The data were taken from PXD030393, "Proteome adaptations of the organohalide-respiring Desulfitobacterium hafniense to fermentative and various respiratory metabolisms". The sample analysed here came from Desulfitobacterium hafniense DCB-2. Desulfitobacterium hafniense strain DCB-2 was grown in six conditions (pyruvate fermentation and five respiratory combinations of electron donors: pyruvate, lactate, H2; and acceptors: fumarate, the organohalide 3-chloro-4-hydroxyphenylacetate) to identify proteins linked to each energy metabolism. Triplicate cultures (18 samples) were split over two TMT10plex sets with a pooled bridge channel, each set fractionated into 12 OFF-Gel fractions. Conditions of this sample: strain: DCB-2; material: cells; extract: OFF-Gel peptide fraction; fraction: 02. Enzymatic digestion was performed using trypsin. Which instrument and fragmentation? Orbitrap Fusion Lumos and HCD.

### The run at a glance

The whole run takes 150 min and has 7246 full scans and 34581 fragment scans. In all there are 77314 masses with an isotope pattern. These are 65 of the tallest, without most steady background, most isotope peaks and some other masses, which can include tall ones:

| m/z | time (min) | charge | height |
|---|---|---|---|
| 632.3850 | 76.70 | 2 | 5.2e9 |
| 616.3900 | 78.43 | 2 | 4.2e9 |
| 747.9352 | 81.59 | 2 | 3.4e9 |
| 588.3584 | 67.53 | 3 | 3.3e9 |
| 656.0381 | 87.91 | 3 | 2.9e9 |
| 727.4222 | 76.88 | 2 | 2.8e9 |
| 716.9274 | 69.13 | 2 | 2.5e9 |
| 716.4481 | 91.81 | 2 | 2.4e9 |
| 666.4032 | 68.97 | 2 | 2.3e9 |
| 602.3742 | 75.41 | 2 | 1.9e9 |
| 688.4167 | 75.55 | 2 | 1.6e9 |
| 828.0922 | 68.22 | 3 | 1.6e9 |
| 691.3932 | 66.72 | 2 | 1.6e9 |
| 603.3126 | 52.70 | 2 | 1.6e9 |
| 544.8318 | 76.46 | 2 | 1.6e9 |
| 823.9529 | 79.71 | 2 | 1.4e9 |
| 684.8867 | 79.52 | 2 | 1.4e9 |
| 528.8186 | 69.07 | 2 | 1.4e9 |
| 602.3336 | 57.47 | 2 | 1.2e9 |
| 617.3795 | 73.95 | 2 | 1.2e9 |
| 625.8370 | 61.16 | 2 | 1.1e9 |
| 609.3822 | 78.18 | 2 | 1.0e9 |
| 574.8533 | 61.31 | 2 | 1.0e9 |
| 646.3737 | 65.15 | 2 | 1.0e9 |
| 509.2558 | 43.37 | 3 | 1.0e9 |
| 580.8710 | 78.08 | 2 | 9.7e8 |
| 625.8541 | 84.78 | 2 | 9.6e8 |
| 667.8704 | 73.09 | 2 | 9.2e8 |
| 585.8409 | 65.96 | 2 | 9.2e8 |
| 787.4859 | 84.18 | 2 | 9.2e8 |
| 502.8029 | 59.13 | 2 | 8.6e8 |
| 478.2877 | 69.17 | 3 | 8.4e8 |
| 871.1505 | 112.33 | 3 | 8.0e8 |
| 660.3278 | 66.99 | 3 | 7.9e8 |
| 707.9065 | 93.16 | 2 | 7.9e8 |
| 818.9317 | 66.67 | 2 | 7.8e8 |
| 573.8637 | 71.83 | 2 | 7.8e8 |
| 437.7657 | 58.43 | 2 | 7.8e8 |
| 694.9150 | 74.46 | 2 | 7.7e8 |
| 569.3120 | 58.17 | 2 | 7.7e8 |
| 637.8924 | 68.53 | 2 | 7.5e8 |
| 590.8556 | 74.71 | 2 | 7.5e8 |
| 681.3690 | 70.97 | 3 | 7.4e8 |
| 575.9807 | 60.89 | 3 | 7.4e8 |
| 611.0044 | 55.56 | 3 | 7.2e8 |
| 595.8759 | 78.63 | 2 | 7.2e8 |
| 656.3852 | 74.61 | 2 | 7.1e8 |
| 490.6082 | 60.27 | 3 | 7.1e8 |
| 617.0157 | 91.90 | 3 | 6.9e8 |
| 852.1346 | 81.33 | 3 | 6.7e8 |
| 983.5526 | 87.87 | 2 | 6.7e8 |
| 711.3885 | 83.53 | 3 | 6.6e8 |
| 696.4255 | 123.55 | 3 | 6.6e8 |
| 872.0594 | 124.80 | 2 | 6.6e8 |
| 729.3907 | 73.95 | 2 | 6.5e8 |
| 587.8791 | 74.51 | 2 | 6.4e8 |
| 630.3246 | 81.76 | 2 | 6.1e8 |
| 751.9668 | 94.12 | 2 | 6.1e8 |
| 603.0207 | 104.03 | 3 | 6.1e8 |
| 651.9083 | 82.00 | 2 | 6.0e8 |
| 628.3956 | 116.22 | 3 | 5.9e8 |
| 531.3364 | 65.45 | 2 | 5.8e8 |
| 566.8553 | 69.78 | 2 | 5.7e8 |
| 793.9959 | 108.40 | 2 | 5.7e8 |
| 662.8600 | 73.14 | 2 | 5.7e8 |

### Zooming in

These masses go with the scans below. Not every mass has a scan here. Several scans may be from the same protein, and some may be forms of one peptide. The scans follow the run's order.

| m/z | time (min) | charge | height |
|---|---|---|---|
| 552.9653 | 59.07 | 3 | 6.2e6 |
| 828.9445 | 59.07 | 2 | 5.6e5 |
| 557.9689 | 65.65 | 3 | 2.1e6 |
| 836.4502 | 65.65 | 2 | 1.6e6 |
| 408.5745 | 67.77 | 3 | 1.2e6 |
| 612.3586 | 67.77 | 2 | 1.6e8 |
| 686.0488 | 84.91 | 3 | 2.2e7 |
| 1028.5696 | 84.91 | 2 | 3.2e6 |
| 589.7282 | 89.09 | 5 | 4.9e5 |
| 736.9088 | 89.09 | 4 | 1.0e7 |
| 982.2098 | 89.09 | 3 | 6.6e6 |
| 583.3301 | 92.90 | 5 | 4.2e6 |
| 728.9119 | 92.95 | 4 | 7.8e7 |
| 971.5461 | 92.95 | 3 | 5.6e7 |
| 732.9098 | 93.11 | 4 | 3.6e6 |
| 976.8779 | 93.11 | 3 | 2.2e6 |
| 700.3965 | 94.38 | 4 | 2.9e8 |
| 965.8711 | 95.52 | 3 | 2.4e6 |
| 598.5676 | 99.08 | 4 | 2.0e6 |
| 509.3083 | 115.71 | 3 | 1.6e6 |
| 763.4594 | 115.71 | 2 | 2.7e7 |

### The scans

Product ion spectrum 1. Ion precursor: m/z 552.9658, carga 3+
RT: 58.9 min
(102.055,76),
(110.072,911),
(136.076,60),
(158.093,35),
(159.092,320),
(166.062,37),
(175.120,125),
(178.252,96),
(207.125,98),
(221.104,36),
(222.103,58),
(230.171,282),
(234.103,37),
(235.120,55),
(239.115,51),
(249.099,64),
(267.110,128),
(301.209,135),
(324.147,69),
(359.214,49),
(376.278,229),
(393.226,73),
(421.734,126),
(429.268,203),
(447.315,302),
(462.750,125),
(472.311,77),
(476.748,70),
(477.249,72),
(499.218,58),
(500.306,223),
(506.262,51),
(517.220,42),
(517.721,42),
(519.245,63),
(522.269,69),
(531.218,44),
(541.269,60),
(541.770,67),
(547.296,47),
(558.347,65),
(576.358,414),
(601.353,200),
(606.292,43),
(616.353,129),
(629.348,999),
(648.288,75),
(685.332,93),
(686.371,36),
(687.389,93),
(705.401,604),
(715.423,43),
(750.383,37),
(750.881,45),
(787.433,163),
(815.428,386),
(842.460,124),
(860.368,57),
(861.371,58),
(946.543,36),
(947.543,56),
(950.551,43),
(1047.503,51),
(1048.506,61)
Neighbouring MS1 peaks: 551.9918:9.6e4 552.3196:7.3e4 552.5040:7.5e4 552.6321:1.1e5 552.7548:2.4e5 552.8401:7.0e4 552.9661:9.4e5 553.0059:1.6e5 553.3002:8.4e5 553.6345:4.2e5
Rank 1: [+229.1629]-AQAEWHEQ[+0.9840]AK[+229.1629]
Probability: 99%
From: Major membrane immunogen, membrane-anchored lipoprotein (Dhaf_1503, B8FP30)
Ion assignments:
(102.055,76) imm E,
(110.072,911) imm H,
(136.076,60) none,
(158.093,35) none,
(159.092,320) imm W,
(166.062,37) none,
(175.120,125) none,
(178.252,96) none,
(207.125,98) none,
(221.104,36) none,
(222.103,58) none,
(230.171,282) intact tag,
(234.103,37) none,
(235.120,55) none,
(239.115,51) int HE-CO,
(249.099,64) int HE-H2O,
(267.110,128) int HE,
(301.209,135) b1,
(324.147,69) int WH,
(359.214,49) none,
(376.278,229) y1,
(393.226,73) none,
(421.734,126) y5++,
(429.268,203) b2,
(447.315,302) y2,
(462.750,125) none,
(472.311,77) a3,
(476.748,70) b6++,
(477.249,72) b6++ M+1,
(499.218,58) none,
(500.306,223) b3,
(506.262,51) y6-NH3++,
(517.220,42) none,
(517.721,42) none,
(519.245,63) none,
(522.269,69) none,
(531.218,44) none,
(541.269,60) b7++,
(541.770,67) b7++ M+1,
(547.296,47) precursor-NH3+++,
(558.347,65) y3-H2O,
(576.358,414) y3,
(601.353,200) a4,
(606.292,43) none,
(616.353,129) none,
(629.348,999) b4,
(648.288,75) none,
(685.332,93) none,
(686.371,36) none,
(687.389,93) y4-H2O,
(705.401,604) y4,
(715.423,43) none,
(750.383,37) none,
(750.881,45) none,
(787.433,163) a5,
(815.428,386) b5,
(842.460,124) y5,
(860.368,57) none,
(861.371,58) none,
(946.543,36) none,
(947.543,56) none,
(950.551,43) none,
(1047.503,51) none,
(1048.506,61) none

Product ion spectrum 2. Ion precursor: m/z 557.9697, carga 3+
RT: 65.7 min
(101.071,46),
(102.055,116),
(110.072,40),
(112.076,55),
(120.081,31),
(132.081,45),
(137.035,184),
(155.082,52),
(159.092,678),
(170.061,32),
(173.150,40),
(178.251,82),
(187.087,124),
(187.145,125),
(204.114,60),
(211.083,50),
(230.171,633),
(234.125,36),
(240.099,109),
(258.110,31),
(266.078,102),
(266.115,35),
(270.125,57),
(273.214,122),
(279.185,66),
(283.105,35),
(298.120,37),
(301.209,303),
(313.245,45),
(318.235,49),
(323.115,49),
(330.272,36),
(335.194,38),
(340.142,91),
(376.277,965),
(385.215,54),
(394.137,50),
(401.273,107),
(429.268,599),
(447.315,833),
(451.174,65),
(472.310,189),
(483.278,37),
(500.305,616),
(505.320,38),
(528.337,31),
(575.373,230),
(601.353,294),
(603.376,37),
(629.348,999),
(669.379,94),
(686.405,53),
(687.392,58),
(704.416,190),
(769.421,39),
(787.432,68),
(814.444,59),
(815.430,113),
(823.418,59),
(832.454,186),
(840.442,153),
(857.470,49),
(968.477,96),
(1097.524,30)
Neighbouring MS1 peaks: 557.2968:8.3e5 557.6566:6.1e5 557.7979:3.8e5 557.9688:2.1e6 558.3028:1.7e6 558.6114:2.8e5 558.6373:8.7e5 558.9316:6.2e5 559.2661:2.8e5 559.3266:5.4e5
Against scan 1, the neutral mass is about 15.01 Da heavier. Shared peaks include that scan's b1, b2, b3, b4, b5, y1 and y2. Shifted by that mass: scan 1's y5 to 857.470.
Rank 1: [+229.1629]-AQAEWH[+15.9949]EQAK[+229.1629]
Probability: 90%
From: Major membrane immunogen, membrane-anchored lipoprotein (Dhaf_1503, B8FP30)
Ion assignments:
(101.071,46) imm Q,
(102.055,116) imm E,
(110.072,40) imm H,
(112.076,55) none,
(120.081,31) none,
(132.081,45) none,
(137.035,184) none,
(155.082,52) none,
(159.092,678) imm W,
(170.061,32) none,
(173.150,40) none,
(178.251,82) none,
(187.087,124) none,
(187.145,125) none,
(204.114,60) none,
(211.083,50) none,
(230.171,633) intact tag,
(234.125,36) none,
(240.099,109) int EQ-H2O,
(258.110,31) int EQ,
(266.078,102) none,
(266.115,35) none,
(270.125,57) none,
(273.214,122) a1,
(279.185,66) none,
(283.105,35) int H[+15.9949]E,
(298.120,37) none,
(301.209,303) b1,
(313.245,45) none,
(318.235,49) none,
(323.115,49) none,
(330.272,36) none,
(335.194,38) none,
(340.142,91) int WH[+15.9949],
(376.277,965) y1,
(385.215,54) none,
(394.137,50) none,
(401.273,107) a2,
(429.268,599) b2,
(447.315,833) y2,
(451.174,65) none,
(472.310,189) a3,
(483.278,37) b3-NH3,
(500.305,616) b3,
(505.320,38) none,
(528.337,31) none,
(575.373,230) y3,
(601.353,294) a4,
(603.376,37) none,
(629.348,999) b4,
(669.379,94) none,
(686.405,53) y4-H2O,
(687.392,58) y4-NH3,
(704.416,190) y4,
(769.421,39) none,
(787.432,68) a5,
(814.444,59) none,
(815.430,113) b5,
(823.418,59) none,
(832.454,186) none,
(840.442,153) y5-NH3,
(857.470,49) y5,
(968.477,96) b6,
(1097.524,30) b7

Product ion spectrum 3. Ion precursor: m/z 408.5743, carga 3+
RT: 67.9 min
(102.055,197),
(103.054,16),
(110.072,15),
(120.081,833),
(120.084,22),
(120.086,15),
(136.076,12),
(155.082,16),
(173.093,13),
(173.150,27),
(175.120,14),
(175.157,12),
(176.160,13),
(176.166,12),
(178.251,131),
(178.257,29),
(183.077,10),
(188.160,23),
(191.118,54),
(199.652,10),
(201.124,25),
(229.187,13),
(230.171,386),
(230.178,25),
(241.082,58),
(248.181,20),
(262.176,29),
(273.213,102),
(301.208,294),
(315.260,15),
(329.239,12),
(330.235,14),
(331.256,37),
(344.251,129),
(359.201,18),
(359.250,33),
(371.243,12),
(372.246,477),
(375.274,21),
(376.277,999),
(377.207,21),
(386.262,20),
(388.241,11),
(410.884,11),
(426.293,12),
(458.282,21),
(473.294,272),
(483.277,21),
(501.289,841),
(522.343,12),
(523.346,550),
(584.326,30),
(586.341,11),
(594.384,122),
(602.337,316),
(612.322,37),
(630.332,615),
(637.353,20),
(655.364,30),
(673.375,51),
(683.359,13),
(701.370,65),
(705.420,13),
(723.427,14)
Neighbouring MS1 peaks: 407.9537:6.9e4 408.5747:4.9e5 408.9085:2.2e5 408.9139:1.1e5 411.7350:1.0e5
Rank 1: [+229.1629]-AAEEAFK[+229.1629]
Probability: 99%
From: Major membrane immunogen, membrane-anchored lipoprotein (Dhaf_1503, B8FP30)
Ion assignments:
(102.055,197) imm E,
(103.054,16) none,
(110.072,15) none,
(120.081,833) imm F,
(120.084,22) none,
(120.086,15) none,
(136.076,12) none,
(155.082,16) none,
(173.093,13) none,
(173.150,27) none,
(175.120,14) none,
(175.157,12) none,
(176.160,13) none,
(176.166,12) none,
(178.251,131) none,
(178.257,29) none,
(183.077,10) none,
(188.160,23) none,
(191.118,54) none,
(199.652,10) none,
(201.124,25) none,
(229.187,13) none,
(230.171,386) intact tag,
(230.178,25) none,
(241.082,58) none,
(248.181,20) none,
(262.176,29) y2++,
(273.213,102) a1,
(301.208,294) b1,
(315.260,15) none,
(329.239,12) none,
(330.235,14) none,
(331.256,37) none,
(344.251,129) a2,
(359.201,18) none,
(359.250,33) y1-NH3,
(371.243,12) none,
(372.246,477) b2,
(375.274,21) none,
(376.277,999) y1,
(377.207,21) none,
(386.262,20) none,
(388.241,11) none,
(410.884,11) none,
(426.293,12) none,
(458.282,21) none,
(473.294,272) a3,
(483.277,21) b3-H2O,
(501.289,841) b3,
(522.343,12) none,
(523.346,550) y2,
(584.326,30) none,
(586.341,11) none,
(594.384,122) y3,
(602.337,316) a4,
(612.322,37) b4-H2O,
(630.332,615) b4,
(637.353,20) none,
(655.364,30) none,
(673.375,51) a5,
(683.359,13) b5-H2O,
(701.370,65) b5,
(705.420,13) y4-H2O,
(723.427,14) y4

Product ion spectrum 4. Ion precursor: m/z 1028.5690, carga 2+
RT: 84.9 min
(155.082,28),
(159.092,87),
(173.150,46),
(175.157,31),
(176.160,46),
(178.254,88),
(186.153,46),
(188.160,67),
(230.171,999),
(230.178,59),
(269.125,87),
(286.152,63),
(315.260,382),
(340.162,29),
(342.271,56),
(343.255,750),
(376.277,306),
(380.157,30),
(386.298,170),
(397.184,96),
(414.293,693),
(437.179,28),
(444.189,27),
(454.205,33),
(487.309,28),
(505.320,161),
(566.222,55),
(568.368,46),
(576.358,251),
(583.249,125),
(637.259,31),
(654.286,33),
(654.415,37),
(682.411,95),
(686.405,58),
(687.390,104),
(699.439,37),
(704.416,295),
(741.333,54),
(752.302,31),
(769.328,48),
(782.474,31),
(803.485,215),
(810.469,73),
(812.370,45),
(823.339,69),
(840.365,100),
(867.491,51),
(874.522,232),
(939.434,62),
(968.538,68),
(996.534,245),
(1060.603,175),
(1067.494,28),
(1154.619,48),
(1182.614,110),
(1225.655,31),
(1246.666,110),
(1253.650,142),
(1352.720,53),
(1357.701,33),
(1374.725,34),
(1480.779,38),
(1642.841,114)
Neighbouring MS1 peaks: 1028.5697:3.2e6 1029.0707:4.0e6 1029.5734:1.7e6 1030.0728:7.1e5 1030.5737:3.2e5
Rank 1: [+229.1629]-LAPGNQGEWAVQAQ[+0.9840]K[+229.1629]
Probability: 99%
From: Major membrane immunogen, membrane-anchored lipoprotein (Dhaf_1503, B8FP30)
Ion assignments:
(155.082,28) int PG,
(159.092,87) imm W,
(173.150,46) none,
(175.157,31) none,
(176.160,46) none,
(178.254,88) none,
(186.153,46) none,
(188.160,67) none,
(230.171,999) intact tag,
(230.178,59) none,
(269.125,87) int PGN,
(286.152,63) none,
(315.260,382) a1,
(340.162,29) int APGN,
(342.271,56) none,
(343.255,750) b1,
(376.277,306) y1,
(380.157,30) none,
(386.298,170) a2,
(397.184,96) int PGNQ,
(414.293,693) b2,
(437.179,28) none,
(444.189,27) int GEWA,
(454.205,33) int PGNQG,
(487.309,28) y2-H2O,
(505.320,161) y2,
(566.222,55) none,
(568.368,46) b4,
(576.358,251) y3,
(583.249,125) int PGNQGE,
(637.259,31) none,
(654.286,33) none,
(654.415,37) a5,
(682.411,95) b5,
(686.405,58) y4-H2O,
(687.390,104) y4-NH3,
(699.439,37) none,
(704.416,295) y4,
(741.333,54) none,
(752.302,31) none,
(769.328,48) none,
(782.474,31) a6,
(803.485,215) y5,
(810.469,73) b6,
(812.370,45) none,
(823.339,69) none,
(840.365,100) none,
(867.491,51) b7,
(874.522,232) y6,
(939.434,62) none,
(968.538,68) a8,
(996.534,245) b8,
(1060.603,175) y7,
(1067.494,28) none,
(1154.619,48) a9,
(1182.614,110) b9,
(1225.655,31) a10,
(1246.666,110) y9,
(1253.650,142) b10,
(1352.720,53) b11,
(1357.701,33) y10-NH3,
(1374.725,34) y10,
(1480.779,38) b12,
(1642.841,114) y13

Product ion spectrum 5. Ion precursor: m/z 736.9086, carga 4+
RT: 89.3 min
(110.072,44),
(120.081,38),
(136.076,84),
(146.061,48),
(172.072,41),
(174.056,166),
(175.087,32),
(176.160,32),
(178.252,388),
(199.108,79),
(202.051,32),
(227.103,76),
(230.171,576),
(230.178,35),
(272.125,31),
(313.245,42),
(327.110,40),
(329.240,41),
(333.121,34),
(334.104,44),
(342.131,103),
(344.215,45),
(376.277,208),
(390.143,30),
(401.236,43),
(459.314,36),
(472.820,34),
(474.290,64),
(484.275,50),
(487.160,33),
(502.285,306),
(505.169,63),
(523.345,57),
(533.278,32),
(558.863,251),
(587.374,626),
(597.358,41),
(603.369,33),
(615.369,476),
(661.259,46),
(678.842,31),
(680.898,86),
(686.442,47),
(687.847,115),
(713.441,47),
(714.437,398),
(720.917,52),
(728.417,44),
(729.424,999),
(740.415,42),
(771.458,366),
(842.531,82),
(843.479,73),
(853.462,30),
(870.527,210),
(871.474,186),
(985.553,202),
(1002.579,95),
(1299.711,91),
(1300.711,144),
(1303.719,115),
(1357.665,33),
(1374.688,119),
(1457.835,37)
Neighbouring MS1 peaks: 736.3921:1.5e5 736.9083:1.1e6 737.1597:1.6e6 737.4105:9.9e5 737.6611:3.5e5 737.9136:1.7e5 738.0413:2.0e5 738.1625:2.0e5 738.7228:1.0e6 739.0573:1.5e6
Rank 1: [+229.1629]-NGTIVGVDW[+31.9898]NGIPEDATK[+229.1629]PNK[+229.1629]
Probability: 85%
From: Major membrane immunogen, membrane-anchored lipoprotein (Dhaf_1503, B8FP30)
Ion assignments:
(110.072,44) none,
(120.081,38) none,
(136.076,84) none,
(146.061,48) none,
(172.072,41) int NG,
(174.056,166) none,
(175.087,32) none,
(176.160,32) none,
(178.252,388) none,
(199.108,79) int PE-CO,
(202.051,32) none,
(227.103,76) int PE,
(230.171,576) intact tag,
(230.178,35) none,
(272.125,31) int GVD,
(313.245,42) none,
(327.110,40) none,
(329.240,41) none,
(333.121,34) int W[+31.9898]N,
(334.104,44) int DW[+31.9898],
(342.131,103) int PED,
(344.215,45) b1,
(376.277,208) y1,
(390.143,30) int W[+31.9898]NG,
(401.236,43) b2,
(459.314,36) int TK[+229.1629],
(472.820,34) y4++,
(474.290,64) a3,
(484.275,50) b3-H2O,
(487.160,33) none,
(502.285,306) b3,
(505.169,63) int DW[+31.9898]NG,
(523.345,57) y5++,
(533.278,32) none,
(558.863,251) y6++,
(587.374,626) y3,
(597.358,41) b4-H2O,
(603.369,33) none,
(615.369,476) b4,
(661.259,46) none,
(678.842,31) none,
(680.898,86) y8++,
(686.442,47) a5,
(687.847,115) none,
(713.441,47) none,
(714.437,398) b5,
(720.917,52) y9-NH3++,
(728.417,44) none,
(729.424,999) y9++,
(740.415,42) none,
(771.458,366) b6,
(842.531,82) a7,
(843.479,73) none,
(853.462,30) none,
(870.527,210) b7,
(871.474,186) int PEDATK[+229.1629],
(985.553,202) b8,
(1002.579,95) none,
(1299.711,91) none,
(1300.711,144) none,
(1303.719,115) none,
(1357.665,33) b11-NH3,
(1374.688,119) b11,
(1457.835,37) y9

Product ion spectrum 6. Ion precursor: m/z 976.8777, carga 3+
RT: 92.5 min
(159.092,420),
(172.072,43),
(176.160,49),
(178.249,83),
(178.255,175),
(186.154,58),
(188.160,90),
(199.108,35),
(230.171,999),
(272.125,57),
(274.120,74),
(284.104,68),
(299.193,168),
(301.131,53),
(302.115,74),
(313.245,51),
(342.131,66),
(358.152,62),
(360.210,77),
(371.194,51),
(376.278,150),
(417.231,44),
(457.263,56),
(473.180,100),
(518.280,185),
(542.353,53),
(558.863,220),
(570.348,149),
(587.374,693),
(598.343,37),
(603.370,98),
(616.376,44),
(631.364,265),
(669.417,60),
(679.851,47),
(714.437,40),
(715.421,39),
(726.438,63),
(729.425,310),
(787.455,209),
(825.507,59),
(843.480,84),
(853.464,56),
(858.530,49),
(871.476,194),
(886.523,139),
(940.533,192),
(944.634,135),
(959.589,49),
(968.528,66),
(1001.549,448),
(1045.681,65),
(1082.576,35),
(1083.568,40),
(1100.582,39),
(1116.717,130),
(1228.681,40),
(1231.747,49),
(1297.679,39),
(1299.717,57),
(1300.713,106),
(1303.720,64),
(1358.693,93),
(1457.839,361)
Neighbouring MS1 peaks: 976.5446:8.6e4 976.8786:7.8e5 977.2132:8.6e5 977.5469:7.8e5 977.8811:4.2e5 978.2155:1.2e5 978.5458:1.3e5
Rank 1: not identified

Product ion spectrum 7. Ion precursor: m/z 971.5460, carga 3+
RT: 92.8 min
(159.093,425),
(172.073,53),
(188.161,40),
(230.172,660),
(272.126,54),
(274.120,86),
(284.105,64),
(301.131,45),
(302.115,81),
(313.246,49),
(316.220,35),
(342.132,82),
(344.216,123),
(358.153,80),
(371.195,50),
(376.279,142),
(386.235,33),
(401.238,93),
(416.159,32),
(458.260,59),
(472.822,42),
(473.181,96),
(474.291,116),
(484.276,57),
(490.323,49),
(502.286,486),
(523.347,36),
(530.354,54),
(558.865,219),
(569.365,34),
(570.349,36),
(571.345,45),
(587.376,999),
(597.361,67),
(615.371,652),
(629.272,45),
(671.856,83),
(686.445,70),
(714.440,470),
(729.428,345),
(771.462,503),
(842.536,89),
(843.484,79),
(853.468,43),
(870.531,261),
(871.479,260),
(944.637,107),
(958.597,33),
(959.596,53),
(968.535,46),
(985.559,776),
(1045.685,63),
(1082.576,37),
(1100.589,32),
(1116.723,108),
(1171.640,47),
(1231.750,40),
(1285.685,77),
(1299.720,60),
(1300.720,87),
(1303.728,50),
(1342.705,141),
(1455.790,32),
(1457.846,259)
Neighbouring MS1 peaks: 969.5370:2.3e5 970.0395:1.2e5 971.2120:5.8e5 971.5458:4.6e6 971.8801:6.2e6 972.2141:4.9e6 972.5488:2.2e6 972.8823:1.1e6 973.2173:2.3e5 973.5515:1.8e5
Against scan 5, the neutral mass is about 31.99 Da lighter. Recurring here: scan 5's b8, y1, y3, y4++, y5++, y6++, y9 and y9++. Moved by the same mass: that scan's b11 to 1342.705.
Rank 1: [+229.1629]-NGTIVGVDWNGIPEDATK[+229.1629]PNK[+229.1629]
Probability: 99%
From: Major membrane immunogen, membrane-anchored lipoprotein (Dhaf_1503, B8FP30)
Ion assignments:
(159.093,425) imm W,
(172.073,53) int NG,
(188.161,40) none,
(230.172,660) intact tag,
(272.126,54) int GVD,
(274.120,86) int DW-CO,
(284.105,64) none,
(301.131,45) int WN,
(302.115,81) int DW,
(313.246,49) none,
(316.220,35) a1,
(342.132,82) int PED,
(344.216,123) b1,
(358.153,80) int WNG,
(371.195,50) int VGVD,
(376.279,142) y1,
(386.235,33) none,
(401.238,93) b2,
(416.159,32) int DWN,
(458.260,59) none,
(472.822,42) y4++,
(473.181,96) int DWNG,
(474.291,116) a3,
(484.276,57) b3-H2O,
(490.323,49) y2,
(502.286,486) b3,
(523.347,36) y5++,
(530.354,54) int ATK[+229.1629],
(558.865,219) y6++,
(569.365,34) y3-H2O,
(570.349,36) y3-NH3,
(571.345,45) none,
(587.376,999) y3,
(597.361,67) b4-H2O,
(615.371,652) b4,
(629.272,45) none,
(671.856,83) none,
(686.445,70) a5,
(714.440,470) b5,
(729.428,345) y9++,
(771.462,503) b6,
(842.536,89) a7,
(843.484,79) none,
(853.468,43) none,
(870.531,261) b7,
(871.479,260) int PEDATK[+229.1629],
(944.637,107) y4,
(958.597,33) none,
(959.596,53) none,
(968.535,46) b8-NH3,
(985.559,776) b8,
(1045.685,63) y5,
(1082.576,37) none,
(1100.589,32) none,
(1116.723,108) y6,
(1171.640,47) b9,
(1231.750,40) y7,
(1285.685,77) b10,
(1299.720,60) none,
(1300.720,87) none,
(1303.728,50) none,
(1342.705,141) b11,
(1455.790,32) b12,
(1457.846,259) y9

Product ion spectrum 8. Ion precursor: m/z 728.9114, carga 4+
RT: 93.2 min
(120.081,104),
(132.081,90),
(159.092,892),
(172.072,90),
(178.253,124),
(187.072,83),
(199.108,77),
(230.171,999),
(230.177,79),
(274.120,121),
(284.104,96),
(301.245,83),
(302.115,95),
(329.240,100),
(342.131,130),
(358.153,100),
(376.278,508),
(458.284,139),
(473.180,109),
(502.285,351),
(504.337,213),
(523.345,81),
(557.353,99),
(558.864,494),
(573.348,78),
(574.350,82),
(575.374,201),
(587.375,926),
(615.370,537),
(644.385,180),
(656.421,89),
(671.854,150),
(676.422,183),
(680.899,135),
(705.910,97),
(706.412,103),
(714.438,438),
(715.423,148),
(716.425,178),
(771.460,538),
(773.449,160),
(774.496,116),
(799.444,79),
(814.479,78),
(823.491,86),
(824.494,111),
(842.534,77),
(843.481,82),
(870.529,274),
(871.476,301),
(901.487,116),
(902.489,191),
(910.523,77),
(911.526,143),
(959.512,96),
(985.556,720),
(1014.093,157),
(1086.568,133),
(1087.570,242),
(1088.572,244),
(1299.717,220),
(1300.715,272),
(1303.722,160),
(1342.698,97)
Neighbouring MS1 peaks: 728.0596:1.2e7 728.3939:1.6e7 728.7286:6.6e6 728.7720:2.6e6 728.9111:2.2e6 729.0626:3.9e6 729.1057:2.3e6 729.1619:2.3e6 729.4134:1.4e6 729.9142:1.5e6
Same neutral mass as scan 7, at another charge and at about the same time. The peaks in common include scan 7's b6, b7, b8, b11, y1, y3, y5++ and y6++.
Rank 1: [+229.1629]-NGTIVGVDWNGIPEDATK[+229.1629]PNK[+229.1629]
Probability: 99%
From: Major membrane immunogen, membrane-anchored lipoprotein (Dhaf_1503, B8FP30)
Ion assignments:
(120.081,104) none,
(132.081,90) none,
(159.092,892) imm W,
(172.072,90) int NG,
(178.253,124) none,
(187.072,83) int DA,
(199.108,77) none,
(230.171,999) intact tag,
(230.177,79) none,
(274.120,121) int DW-CO,
(284.104,96) none,
(301.245,83) none,
(302.115,95) int DW,
(329.240,100) none,
(342.131,130) int PED,
(358.153,100) int WNG,
(376.278,508) y1,
(458.284,139) none,
(473.180,109) int DWNG,
(502.285,351) b3,
(504.337,213) none,
(523.345,81) y5++,
(557.353,99) none,
(558.864,494) y6++,
(573.348,78) none,
(574.350,82) none,
(575.374,201) none,
(587.375,926) y3,
(615.370,537) b4,
(644.385,180) none,
(656.421,89) none,
(671.854,150) none,
(676.422,183) none,
(680.899,135) y8++,
(705.910,97) none,
(706.412,103) none,
(714.438,438) b5,
(715.423,148) none,
(716.425,178) none,
(771.460,538) b6,
(773.449,160) none,
(774.496,116) none,
(799.444,79) none,
(814.479,78) y11++,
(823.491,86) none,
(824.494,111) none,
(842.534,77) a7,
(843.481,82) none,
(870.529,274) b7,
(871.476,301) int PEDATK[+229.1629],
(901.487,116) none,
(902.489,191) none,
(910.523,77) none,
(911.526,143) none,
(959.512,96) none,
(985.556,720) b8,
(1014.093,157) none,
(1086.568,133) none,
(1087.570,242) none,
(1088.572,244) none,
(1299.717,220) none,
(1300.715,272) none,
(1303.722,160) none,
(1342.698,97) b11
Likely also present: [+229.1629]-LTEAAGEGQWSFTAQK[+229.1629] (3+), giving y2 504.337, b3 573.348, y3 575.374, b4 644.385, y4 676.422, b5 715.423, y5 823.491, b7 901.487, y6 910.523, b9 1086.568

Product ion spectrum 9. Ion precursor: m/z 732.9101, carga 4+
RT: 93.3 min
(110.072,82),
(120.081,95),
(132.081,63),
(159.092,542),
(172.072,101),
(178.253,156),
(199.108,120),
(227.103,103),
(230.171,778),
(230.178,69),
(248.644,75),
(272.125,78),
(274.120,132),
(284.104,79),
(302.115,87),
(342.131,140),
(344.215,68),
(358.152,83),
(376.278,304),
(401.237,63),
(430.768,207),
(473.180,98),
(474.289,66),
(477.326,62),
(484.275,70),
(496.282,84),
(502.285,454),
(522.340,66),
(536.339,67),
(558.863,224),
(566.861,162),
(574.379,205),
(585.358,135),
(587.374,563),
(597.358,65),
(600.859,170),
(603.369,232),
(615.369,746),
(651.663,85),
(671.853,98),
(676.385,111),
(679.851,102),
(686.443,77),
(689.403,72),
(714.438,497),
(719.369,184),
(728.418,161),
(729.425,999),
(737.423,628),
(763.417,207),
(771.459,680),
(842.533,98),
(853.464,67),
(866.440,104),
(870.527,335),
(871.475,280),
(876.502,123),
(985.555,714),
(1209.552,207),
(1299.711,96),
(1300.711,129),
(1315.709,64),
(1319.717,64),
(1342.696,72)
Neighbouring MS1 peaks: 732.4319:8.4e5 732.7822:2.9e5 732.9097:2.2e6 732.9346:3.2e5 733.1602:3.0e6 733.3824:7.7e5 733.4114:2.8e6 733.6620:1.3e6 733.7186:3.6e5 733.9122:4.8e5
Rank 1: [+229.1629]-NGTIVGVDWNGIPEDATK[+229.1629]P[+15.9949]NK[+229.1629]
Probability: 35%
Could also be: [+229.1629]-NGTIVGVDWNGIP[+15.9949]EDATK[+229.1629]PNK[+229.1629] (confidence 25%); [+229.1629]-NGTIVGVDW[+15.9949]NGIPEDATK[+229.1629]PNK[+229.1629] (confidence 10%)
From: Major membrane immunogen, membrane-anchored lipoprotein (Dhaf_1503, B8FP30), if the peptide is right
Ion assignments for the leading candidate:
(110.072,82) none,
(120.081,95) none,
(132.081,63) none,
(159.092,542) imm W,
(172.072,101) int NG,
(178.253,156) none,
(199.108,120) int PE-CO,
(227.103,103) int PE,
(230.171,778) intact tag,
(230.178,69) none,
(248.644,75) none,
(272.125,78) int GVD,
(274.120,132) int DW-CO,
(284.104,79) none,
(302.115,87) int DW,
(342.131,140) int PED,
(344.215,68) b1,
(358.152,83) int WNG,
(376.278,304) y1,
(401.237,63) b2,
(430.768,207) none,
(473.180,98) int DWNG,
(474.289,66) a3,
(477.326,62) none,
(484.275,70) b3-H2O,
(496.282,84) none,
(502.285,454) b3,
(522.340,66) y5-H2O++,
(536.339,67) none,
(558.863,224) none,
(566.861,162) y6++,
(574.379,205) none,
(585.358,135) y3-H2O,
(587.374,563) a4,
(597.358,65) b4-H2O,
(600.859,170) none,
(603.369,232) y3,
(615.369,746) b4,
(651.663,85) none,
(671.853,98) none,
(676.385,111) none,
(679.851,102) none,
(686.443,77) a5,
(689.403,72) none,
(714.438,497) b5,
(719.369,184) none,
(728.418,161) y9-H2O++,
(729.425,999) none,
(737.423,628) y9++,
(763.417,207) none,
(771.459,680) b6,
(842.533,98) a7,
(853.464,67) none,
(866.440,104) none,
(870.527,335) b7,
(871.475,280) int PEDATK[+229.1629],
(876.502,123) none,
(985.555,714) b8,
(1209.552,207) none,
(1299.711,96) none,
(1300.711,129) none,
(1315.709,64) none,
(1319.717,64) none,
(1342.696,72) b11

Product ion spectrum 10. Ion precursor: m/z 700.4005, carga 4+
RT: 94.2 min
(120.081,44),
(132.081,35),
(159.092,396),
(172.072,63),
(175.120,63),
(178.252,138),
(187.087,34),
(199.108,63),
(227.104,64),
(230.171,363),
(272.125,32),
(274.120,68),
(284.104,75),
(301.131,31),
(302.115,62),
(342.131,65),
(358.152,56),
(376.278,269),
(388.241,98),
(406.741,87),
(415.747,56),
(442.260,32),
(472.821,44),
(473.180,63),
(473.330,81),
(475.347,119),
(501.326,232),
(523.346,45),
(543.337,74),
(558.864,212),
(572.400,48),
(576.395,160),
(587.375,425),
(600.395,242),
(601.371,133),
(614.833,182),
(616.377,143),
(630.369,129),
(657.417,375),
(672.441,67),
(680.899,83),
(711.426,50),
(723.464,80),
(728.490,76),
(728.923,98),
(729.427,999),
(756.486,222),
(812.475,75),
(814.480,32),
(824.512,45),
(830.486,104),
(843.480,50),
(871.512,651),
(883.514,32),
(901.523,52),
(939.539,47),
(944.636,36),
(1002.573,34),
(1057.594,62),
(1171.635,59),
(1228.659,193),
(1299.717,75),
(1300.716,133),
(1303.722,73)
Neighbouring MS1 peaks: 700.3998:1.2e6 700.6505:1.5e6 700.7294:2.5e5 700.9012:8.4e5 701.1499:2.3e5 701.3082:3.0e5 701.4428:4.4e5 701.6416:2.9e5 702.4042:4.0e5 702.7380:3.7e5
Against scan 7, the neutral mass is about 114.04 Da lighter. The peaks in common include that scan's y1, y3, y4, y4++, y5++, y6++ and y9++. Moved by the same mass: that scan's b3 to 388.241 (b2 here), b4 to 501.326 (b3 here), b5 to 600.395 (b4 here), b6 to 657.417 (b5 here), b7 to 756.486 (b6 here).
Rank 1: [+229.1629]-GTIVGVDWNGIPEDATK[+229.1629]PNK[+229.1629]
Probability: 99%
From: Major membrane immunogen, membrane-anchored lipoprotein (Dhaf_1503, B8FP30)
Ion assignments:
(120.081,44) none,
(132.081,35) none,
(159.092,396) imm W,
(172.072,63) int NG,
(175.120,63) none,
(178.252,138) none,
(187.087,34) none,
(199.108,63) int PE-CO,
(227.104,64) int PE,
(230.171,363) intact tag,
(272.125,32) int GVD,
(274.120,68) int DW-CO,
(284.104,75) none,
(301.131,31) int WN,
(302.115,62) int DW,
(342.131,65) int PED,
(358.152,56) int WNG,
(376.278,269) y1,
(388.241,98) b2,
(406.741,87) none,
(415.747,56) none,
(442.260,32) none,
(472.821,44) y4++,
(473.180,63) int DWNG,
(473.330,81) a3,
(475.347,119) none,
(501.326,232) b3,
(523.346,45) y5++,
(543.337,74) none,
(558.864,212) y6++,
(572.400,48) a4,
(576.395,160) none,
(587.375,425) y3,
(600.395,242) b4,
(601.371,133) none,
(614.833,182) none,
(616.377,143) y7++,
(630.369,129) none,
(657.417,375) b5,
(672.441,67) none,
(680.899,83) y8++,
(711.426,50) none,
(723.464,80) none,
(728.490,76) a6,
(728.923,98) none,
(729.427,999) y9++,
(756.486,222) b6,
(812.475,75) none,
(814.480,32) y11++,
(824.512,45) none,
(830.486,104) none,
(843.480,50) none,
(871.512,651) b7,
(883.514,32) none,
(901.523,52) none,
(939.539,47) none,
(944.636,36) y4,
(1002.573,34) none,
(1057.594,62) b8,
(1171.635,59) b9,
(1228.659,193) b10,
(1299.717,75) none,
(1300.716,133) none,
(1303.722,73) none

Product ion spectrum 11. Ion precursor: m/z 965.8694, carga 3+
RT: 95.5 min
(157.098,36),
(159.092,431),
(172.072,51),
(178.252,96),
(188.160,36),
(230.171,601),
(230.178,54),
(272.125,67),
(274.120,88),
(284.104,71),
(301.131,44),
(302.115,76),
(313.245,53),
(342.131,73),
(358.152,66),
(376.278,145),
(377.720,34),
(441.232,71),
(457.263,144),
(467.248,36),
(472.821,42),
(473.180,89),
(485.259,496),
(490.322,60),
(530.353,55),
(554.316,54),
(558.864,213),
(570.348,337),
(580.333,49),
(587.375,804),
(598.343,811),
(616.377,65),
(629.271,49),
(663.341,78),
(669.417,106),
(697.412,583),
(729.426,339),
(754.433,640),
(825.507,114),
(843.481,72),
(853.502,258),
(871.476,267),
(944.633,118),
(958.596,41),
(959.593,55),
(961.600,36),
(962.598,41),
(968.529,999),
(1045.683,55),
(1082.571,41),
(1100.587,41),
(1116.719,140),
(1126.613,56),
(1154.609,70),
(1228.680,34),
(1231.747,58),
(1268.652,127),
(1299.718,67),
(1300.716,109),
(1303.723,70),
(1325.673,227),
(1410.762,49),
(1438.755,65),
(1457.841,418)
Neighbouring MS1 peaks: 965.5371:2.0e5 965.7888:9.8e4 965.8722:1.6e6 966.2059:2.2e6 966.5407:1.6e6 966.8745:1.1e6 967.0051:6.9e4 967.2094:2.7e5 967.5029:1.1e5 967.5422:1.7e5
Compared with scan 7, this peptide measures about 17.03 Da lighter. Recurring here: scan 7's y4, y4++, y5, y6, y6++, y7, y9 and y9++. Moved by the same mass: scan 7's b3 to 485.259, b4 to 598.343, b5 to 697.412, b6 to 754.433, b7 to 853.502.
Rank 1: [+229.1629]-N[-17.0265]GTIVGVDWNGIPEDATK[+229.1629]PNK[+229.1629]
Probability: 70%
From: Major membrane immunogen, membrane-anchored lipoprotein (Dhaf_1503, B8FP30), if the peptide is right
Ion assignments:
(157.098,36) int VG,
(159.092,431) imm W,
(172.072,51) int NG,
(178.252,96) none,
(188.160,36) none,
(230.171,601) intact tag,
(230.178,54) none,
(272.125,67) int GVD,
(274.120,88) int DW-CO,
(284.104,71) none,
(301.131,44) int WN,
(302.115,76) int DW,
(313.245,53) none,
(342.131,73) int PED,
(358.152,66) int WNG,
(376.278,145) y1,
(377.720,34) none,
(441.232,71) none,
(457.263,144) a3,
(467.248,36) b3-H2O,
(472.821,42) y4++,
(473.180,89) int DWNG,
(485.259,496) b3,
(490.322,60) y2,
(530.353,55) int ATK[+229.1629],
(554.316,54) none,
(558.864,213) y6++,
(570.348,337) y3-NH3,
(580.333,49) b4-H2O,
(587.375,804) y3,
(598.343,811) b4,
(616.377,65) y7++,
(629.271,49) none,
(663.341,78) none,
(669.417,106) a5,
(697.412,583) b5,
(729.426,339) y9++,
(754.433,640) b6,
(825.507,114) a7,
(843.481,72) none,
(853.502,258) b7,
(871.476,267) int PEDATK[+229.1629],
(944.633,118) y4,
(958.596,41) none,
(959.593,55) none,
(961.600,36) none,
(962.598,41) none,
(968.529,999) b8,
(1045.683,55) y5,
(1082.571,41) none,
(1100.587,41) none,
(1116.719,140) y6,
(1126.613,56) a9,
(1154.609,70) b9,
(1228.680,34) none,
(1231.747,58) y7,
(1268.652,127) b10,
(1299.718,67) none,
(1300.716,109) none,
(1303.723,70) none,
(1325.673,227) b11,
(1410.762,49) a12,
(1438.755,65) b12,
(1457.841,418) y9

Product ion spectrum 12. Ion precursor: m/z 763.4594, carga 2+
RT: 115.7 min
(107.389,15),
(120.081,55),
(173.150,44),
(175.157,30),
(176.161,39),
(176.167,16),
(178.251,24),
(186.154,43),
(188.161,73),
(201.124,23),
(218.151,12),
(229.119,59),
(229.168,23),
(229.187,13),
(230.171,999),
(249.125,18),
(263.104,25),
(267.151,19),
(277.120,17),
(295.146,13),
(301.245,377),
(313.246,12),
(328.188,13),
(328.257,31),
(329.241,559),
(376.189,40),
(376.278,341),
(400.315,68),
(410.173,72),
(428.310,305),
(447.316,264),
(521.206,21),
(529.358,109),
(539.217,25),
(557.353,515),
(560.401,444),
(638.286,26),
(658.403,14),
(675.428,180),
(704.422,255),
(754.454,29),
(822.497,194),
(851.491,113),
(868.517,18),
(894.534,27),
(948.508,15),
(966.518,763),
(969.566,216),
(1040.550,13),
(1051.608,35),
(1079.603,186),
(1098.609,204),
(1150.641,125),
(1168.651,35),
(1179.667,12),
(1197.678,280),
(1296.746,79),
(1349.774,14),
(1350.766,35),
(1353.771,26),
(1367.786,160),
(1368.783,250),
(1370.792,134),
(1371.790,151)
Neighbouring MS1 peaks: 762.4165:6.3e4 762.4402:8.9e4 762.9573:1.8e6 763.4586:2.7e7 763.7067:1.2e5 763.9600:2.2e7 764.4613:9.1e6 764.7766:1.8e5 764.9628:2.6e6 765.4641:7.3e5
Rank 1: [+229.1629]-VVEFFDLAK[+229.1629]
Probability: 99%
From: Major membrane immunogen, membrane-anchored lipoprotein (Dhaf_1503, B8FP30)
Ion assignments:
(107.389,15) none,
(120.081,55) imm F,
(173.150,44) none,
(175.157,30) none,
(176.161,39) none,
(176.167,16) none,
(178.251,24) none,
(186.154,43) none,
(188.161,73) none,
(201.124,23) int VE-CO,
(218.151,12) none,
(229.119,59) int VE,
(229.168,23) none,
(229.187,13) none,
(230.171,999) intact tag,
(249.125,18) int EF-CO,
(263.104,25) int FD,
(267.151,19) int FF-CO,
(277.120,17) int EF,
(295.146,13) int FF,
(301.245,377) a1,
(313.246,12) none,
(328.188,13) none,
(328.257,31) none,
(329.241,559) b1,
(376.189,40) int VEF,
(376.278,341) y1,
(400.315,68) a2,
(410.173,72) int FFD,
(428.310,305) b2,
(447.316,264) y2,
(521.206,21) none,
(529.358,109) a3,
(539.217,25) int EFFD,
(557.353,515) b3,
(560.401,444) y3,
(638.286,26) none,
(658.403,14) y4-NH3,
(675.428,180) y4,
(704.422,255) b4,
(754.454,29) precursor-H2O++,
(822.497,194) y5,
(851.491,113) b5,
(868.517,18) none,
(894.534,27) none,
(948.508,15) b6-H2O,
(966.518,763) b6,
(969.566,216) y6,
(1040.550,13) none,
(1051.608,35) a7,
(1079.603,186) b7,
(1098.609,204) y7,
(1150.641,125) b8,
(1168.651,35) none,
(1179.667,12) y8-H2O,
(1197.678,280) y8,
(1296.746,79) none,
(1349.774,14) none,
(1350.766,35) none,
(1353.771,26) none,
(1367.786,160) none,
(1368.783,250) none,
(1370.792,134) none,
(1371.790,151) none

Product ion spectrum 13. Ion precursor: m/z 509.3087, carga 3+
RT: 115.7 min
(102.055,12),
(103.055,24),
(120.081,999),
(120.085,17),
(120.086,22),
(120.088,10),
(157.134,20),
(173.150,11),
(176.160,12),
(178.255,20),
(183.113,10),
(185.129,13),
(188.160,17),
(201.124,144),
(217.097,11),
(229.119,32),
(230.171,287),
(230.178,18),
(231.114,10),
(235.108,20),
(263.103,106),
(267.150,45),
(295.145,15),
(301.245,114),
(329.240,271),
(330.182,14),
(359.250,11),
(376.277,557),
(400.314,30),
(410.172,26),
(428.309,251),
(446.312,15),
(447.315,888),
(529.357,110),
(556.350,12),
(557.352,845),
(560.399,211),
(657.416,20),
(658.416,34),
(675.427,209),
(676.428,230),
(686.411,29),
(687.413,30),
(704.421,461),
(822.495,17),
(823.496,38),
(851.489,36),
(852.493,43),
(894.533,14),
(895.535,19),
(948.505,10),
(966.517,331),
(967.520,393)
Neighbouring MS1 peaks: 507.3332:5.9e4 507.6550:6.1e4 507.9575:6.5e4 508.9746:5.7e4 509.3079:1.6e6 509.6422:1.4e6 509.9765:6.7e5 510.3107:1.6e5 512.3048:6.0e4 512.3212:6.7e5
Same neutral mass as scan 12, at another charge and at about the same time. The peaks in common include scan 12's b4, b5, b6, y1, y2, y3, y4 and y5.
Rank 1: [+229.1629]-VVEFFDLAK[+229.1629]
Probability: 99%
From: Major membrane immunogen, membrane-anchored lipoprotein (Dhaf_1503, B8FP30)
Ion assignments:
(102.055,12) imm E,
(103.055,24) none,
(120.081,999) imm F,
(120.085,17) none,
(120.086,22) none,
(120.088,10) none,
(157.134,20) int LA-CO,
(173.150,11) none,
(176.160,12) none,
(178.255,20) none,
(183.113,10) none,
(185.129,13) int LA,
(188.160,17) none,
(201.124,144) int VE-CO,
(217.097,11) none,
(229.119,32) int VE,
(230.171,287) intact tag,
(230.178,18) none,
(231.114,10) none,
(235.108,20) int FD-CO,
(263.103,106) int FD,
(267.150,45) int FF-CO,
(295.145,15) int FF,
(301.245,114) a1,
(329.240,271) b1,
(330.182,14) none,
(359.250,11) y1-NH3,
(376.277,557) y1,
(400.314,30) a2,
(410.172,26) int FFD,
(428.309,251) b2,
(446.312,15) none,
(447.315,888) y2,
(529.357,110) a3,
(556.350,12) none,
(557.352,845) b3,
(560.399,211) y3,
(657.416,20) y4-H2O,
(658.416,34) none,
(675.427,209) y4,
(676.428,230) a4,
(686.411,29) b4-H2O,
(687.413,30) none,
(704.421,461) b4,
(822.495,17) y5,
(823.496,38) a5,
(851.489,36) b5,
(852.493,43) none,
(894.533,14) none,
(895.535,19) none,
(948.505,10) b6-H2O,
(966.517,331) b6,
(967.520,393) b6 M+1

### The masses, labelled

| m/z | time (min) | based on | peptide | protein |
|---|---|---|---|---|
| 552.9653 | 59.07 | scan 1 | [+229.1629]-AQAEWHEQ[+0.9840]AK[+229.1629] | Major membrane immunogen, membrane-anchored lipoprotein (B8FP30) |
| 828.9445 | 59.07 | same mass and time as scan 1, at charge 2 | [+229.1629]-AQAEWHEQ[+0.9840]AK[+229.1629] | Major membrane immunogen, membrane-anchored lipoprotein (B8FP30) |
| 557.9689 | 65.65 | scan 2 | [+229.1629]-AQAEWH[+15.9949]EQAK[+229.1629] | Major membrane immunogen, membrane-anchored lipoprotein (B8FP30) |
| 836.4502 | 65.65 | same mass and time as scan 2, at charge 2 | [+229.1629]-AQAEWH[+15.9949]EQAK[+229.1629] | Major membrane immunogen, membrane-anchored lipoprotein (B8FP30) |
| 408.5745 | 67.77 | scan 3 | [+229.1629]-AAEEAFK[+229.1629] | Major membrane immunogen, membrane-anchored lipoprotein (B8FP30) |
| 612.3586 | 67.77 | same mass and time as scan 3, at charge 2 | [+229.1629]-AAEEAFK[+229.1629] | Major membrane immunogen, membrane-anchored lipoprotein (B8FP30) |
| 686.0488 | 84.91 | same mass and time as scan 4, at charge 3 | [+229.1629]-LAPGNQGEWAVQAQ[+0.9840]K[+229.1629] | Major membrane immunogen, membrane-anchored lipoprotein (B8FP30) |
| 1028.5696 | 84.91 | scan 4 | [+229.1629]-LAPGNQGEWAVQAQ[+0.9840]K[+229.1629] | Major membrane immunogen, membrane-anchored lipoprotein (B8FP30) |
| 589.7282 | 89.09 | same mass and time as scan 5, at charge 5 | [+229.1629]-NGTIVGVDW[+31.9898]NGIPEDATK[+229.1629]PNK[+229.1629] | Major membrane immunogen, membrane-anchored lipoprotein (B8FP30) |
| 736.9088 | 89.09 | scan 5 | [+229.1629]-NGTIVGVDW[+31.9898]NGIPEDATK[+229.1629]PNK[+229.1629] | Major membrane immunogen, membrane-anchored lipoprotein (B8FP30) |
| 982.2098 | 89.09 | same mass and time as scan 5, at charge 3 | [+229.1629]-NGTIVGVDW[+31.9898]NGIPEDATK[+229.1629]PNK[+229.1629] | Major membrane immunogen, membrane-anchored lipoprotein (B8FP30) |
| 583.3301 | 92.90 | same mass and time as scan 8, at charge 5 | [+229.1629]-NGTIVGVDWNGIPEDATK[+229.1629]PNK[+229.1629] | Major membrane immunogen, membrane-anchored lipoprotein (B8FP30) |
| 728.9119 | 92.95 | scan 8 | [+229.1629]-NGTIVGVDWNGIPEDATK[+229.1629]PNK[+229.1629] | Major membrane immunogen, membrane-anchored lipoprotein (B8FP30) |
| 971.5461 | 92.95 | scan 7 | [+229.1629]-NGTIVGVDWNGIPEDATK[+229.1629]PNK[+229.1629] | Major membrane immunogen, membrane-anchored lipoprotein (B8FP30) |
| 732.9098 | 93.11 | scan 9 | [+229.1629]-NGTIVGVDWNGIPEDATK[+229.1629]P[+15.9949]NK[+229.1629] (only a guess) | Major membrane immunogen, membrane-anchored lipoprotein (B8FP30), if the peptide is right |
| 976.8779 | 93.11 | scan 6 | unknown | - |
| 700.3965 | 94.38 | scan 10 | [+229.1629]-GTIVGVDWNGIPEDATK[+229.1629]PNK[+229.1629] | Major membrane immunogen, membrane-anchored lipoprotein (B8FP30) |
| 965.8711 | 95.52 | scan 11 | [+229.1629]-N[-17.0265]GTIVGVDWNGIPEDATK[+229.1629]PNK[+229.1629] (uncertain) | Major membrane immunogen, membrane-anchored lipoprotein (B8FP30), if the peptide is right |
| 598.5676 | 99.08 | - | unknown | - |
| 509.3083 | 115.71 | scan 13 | [+229.1629]-VVEFFDLAK[+229.1629] | Major membrane immunogen, membrane-anchored lipoprotein (B8FP30) |
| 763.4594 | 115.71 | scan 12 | [+229.1629]-VVEFFDLAK[+229.1629] | Major membrane immunogen, membrane-anchored lipoprotein (B8FP30) |

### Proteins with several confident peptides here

- Scans 1, 2, 3, 4, 5, 7, 8, 10, 12 and 13: 6 peptides of Major membrane immunogen, membrane-anchored lipoprotein (Dhaf_1503, B8FP30). These scans cover residues 232-241, 275-283, 303-309, 322-342 and 353-367 of its 415 residues. Scans 9 and 11 may belong here too.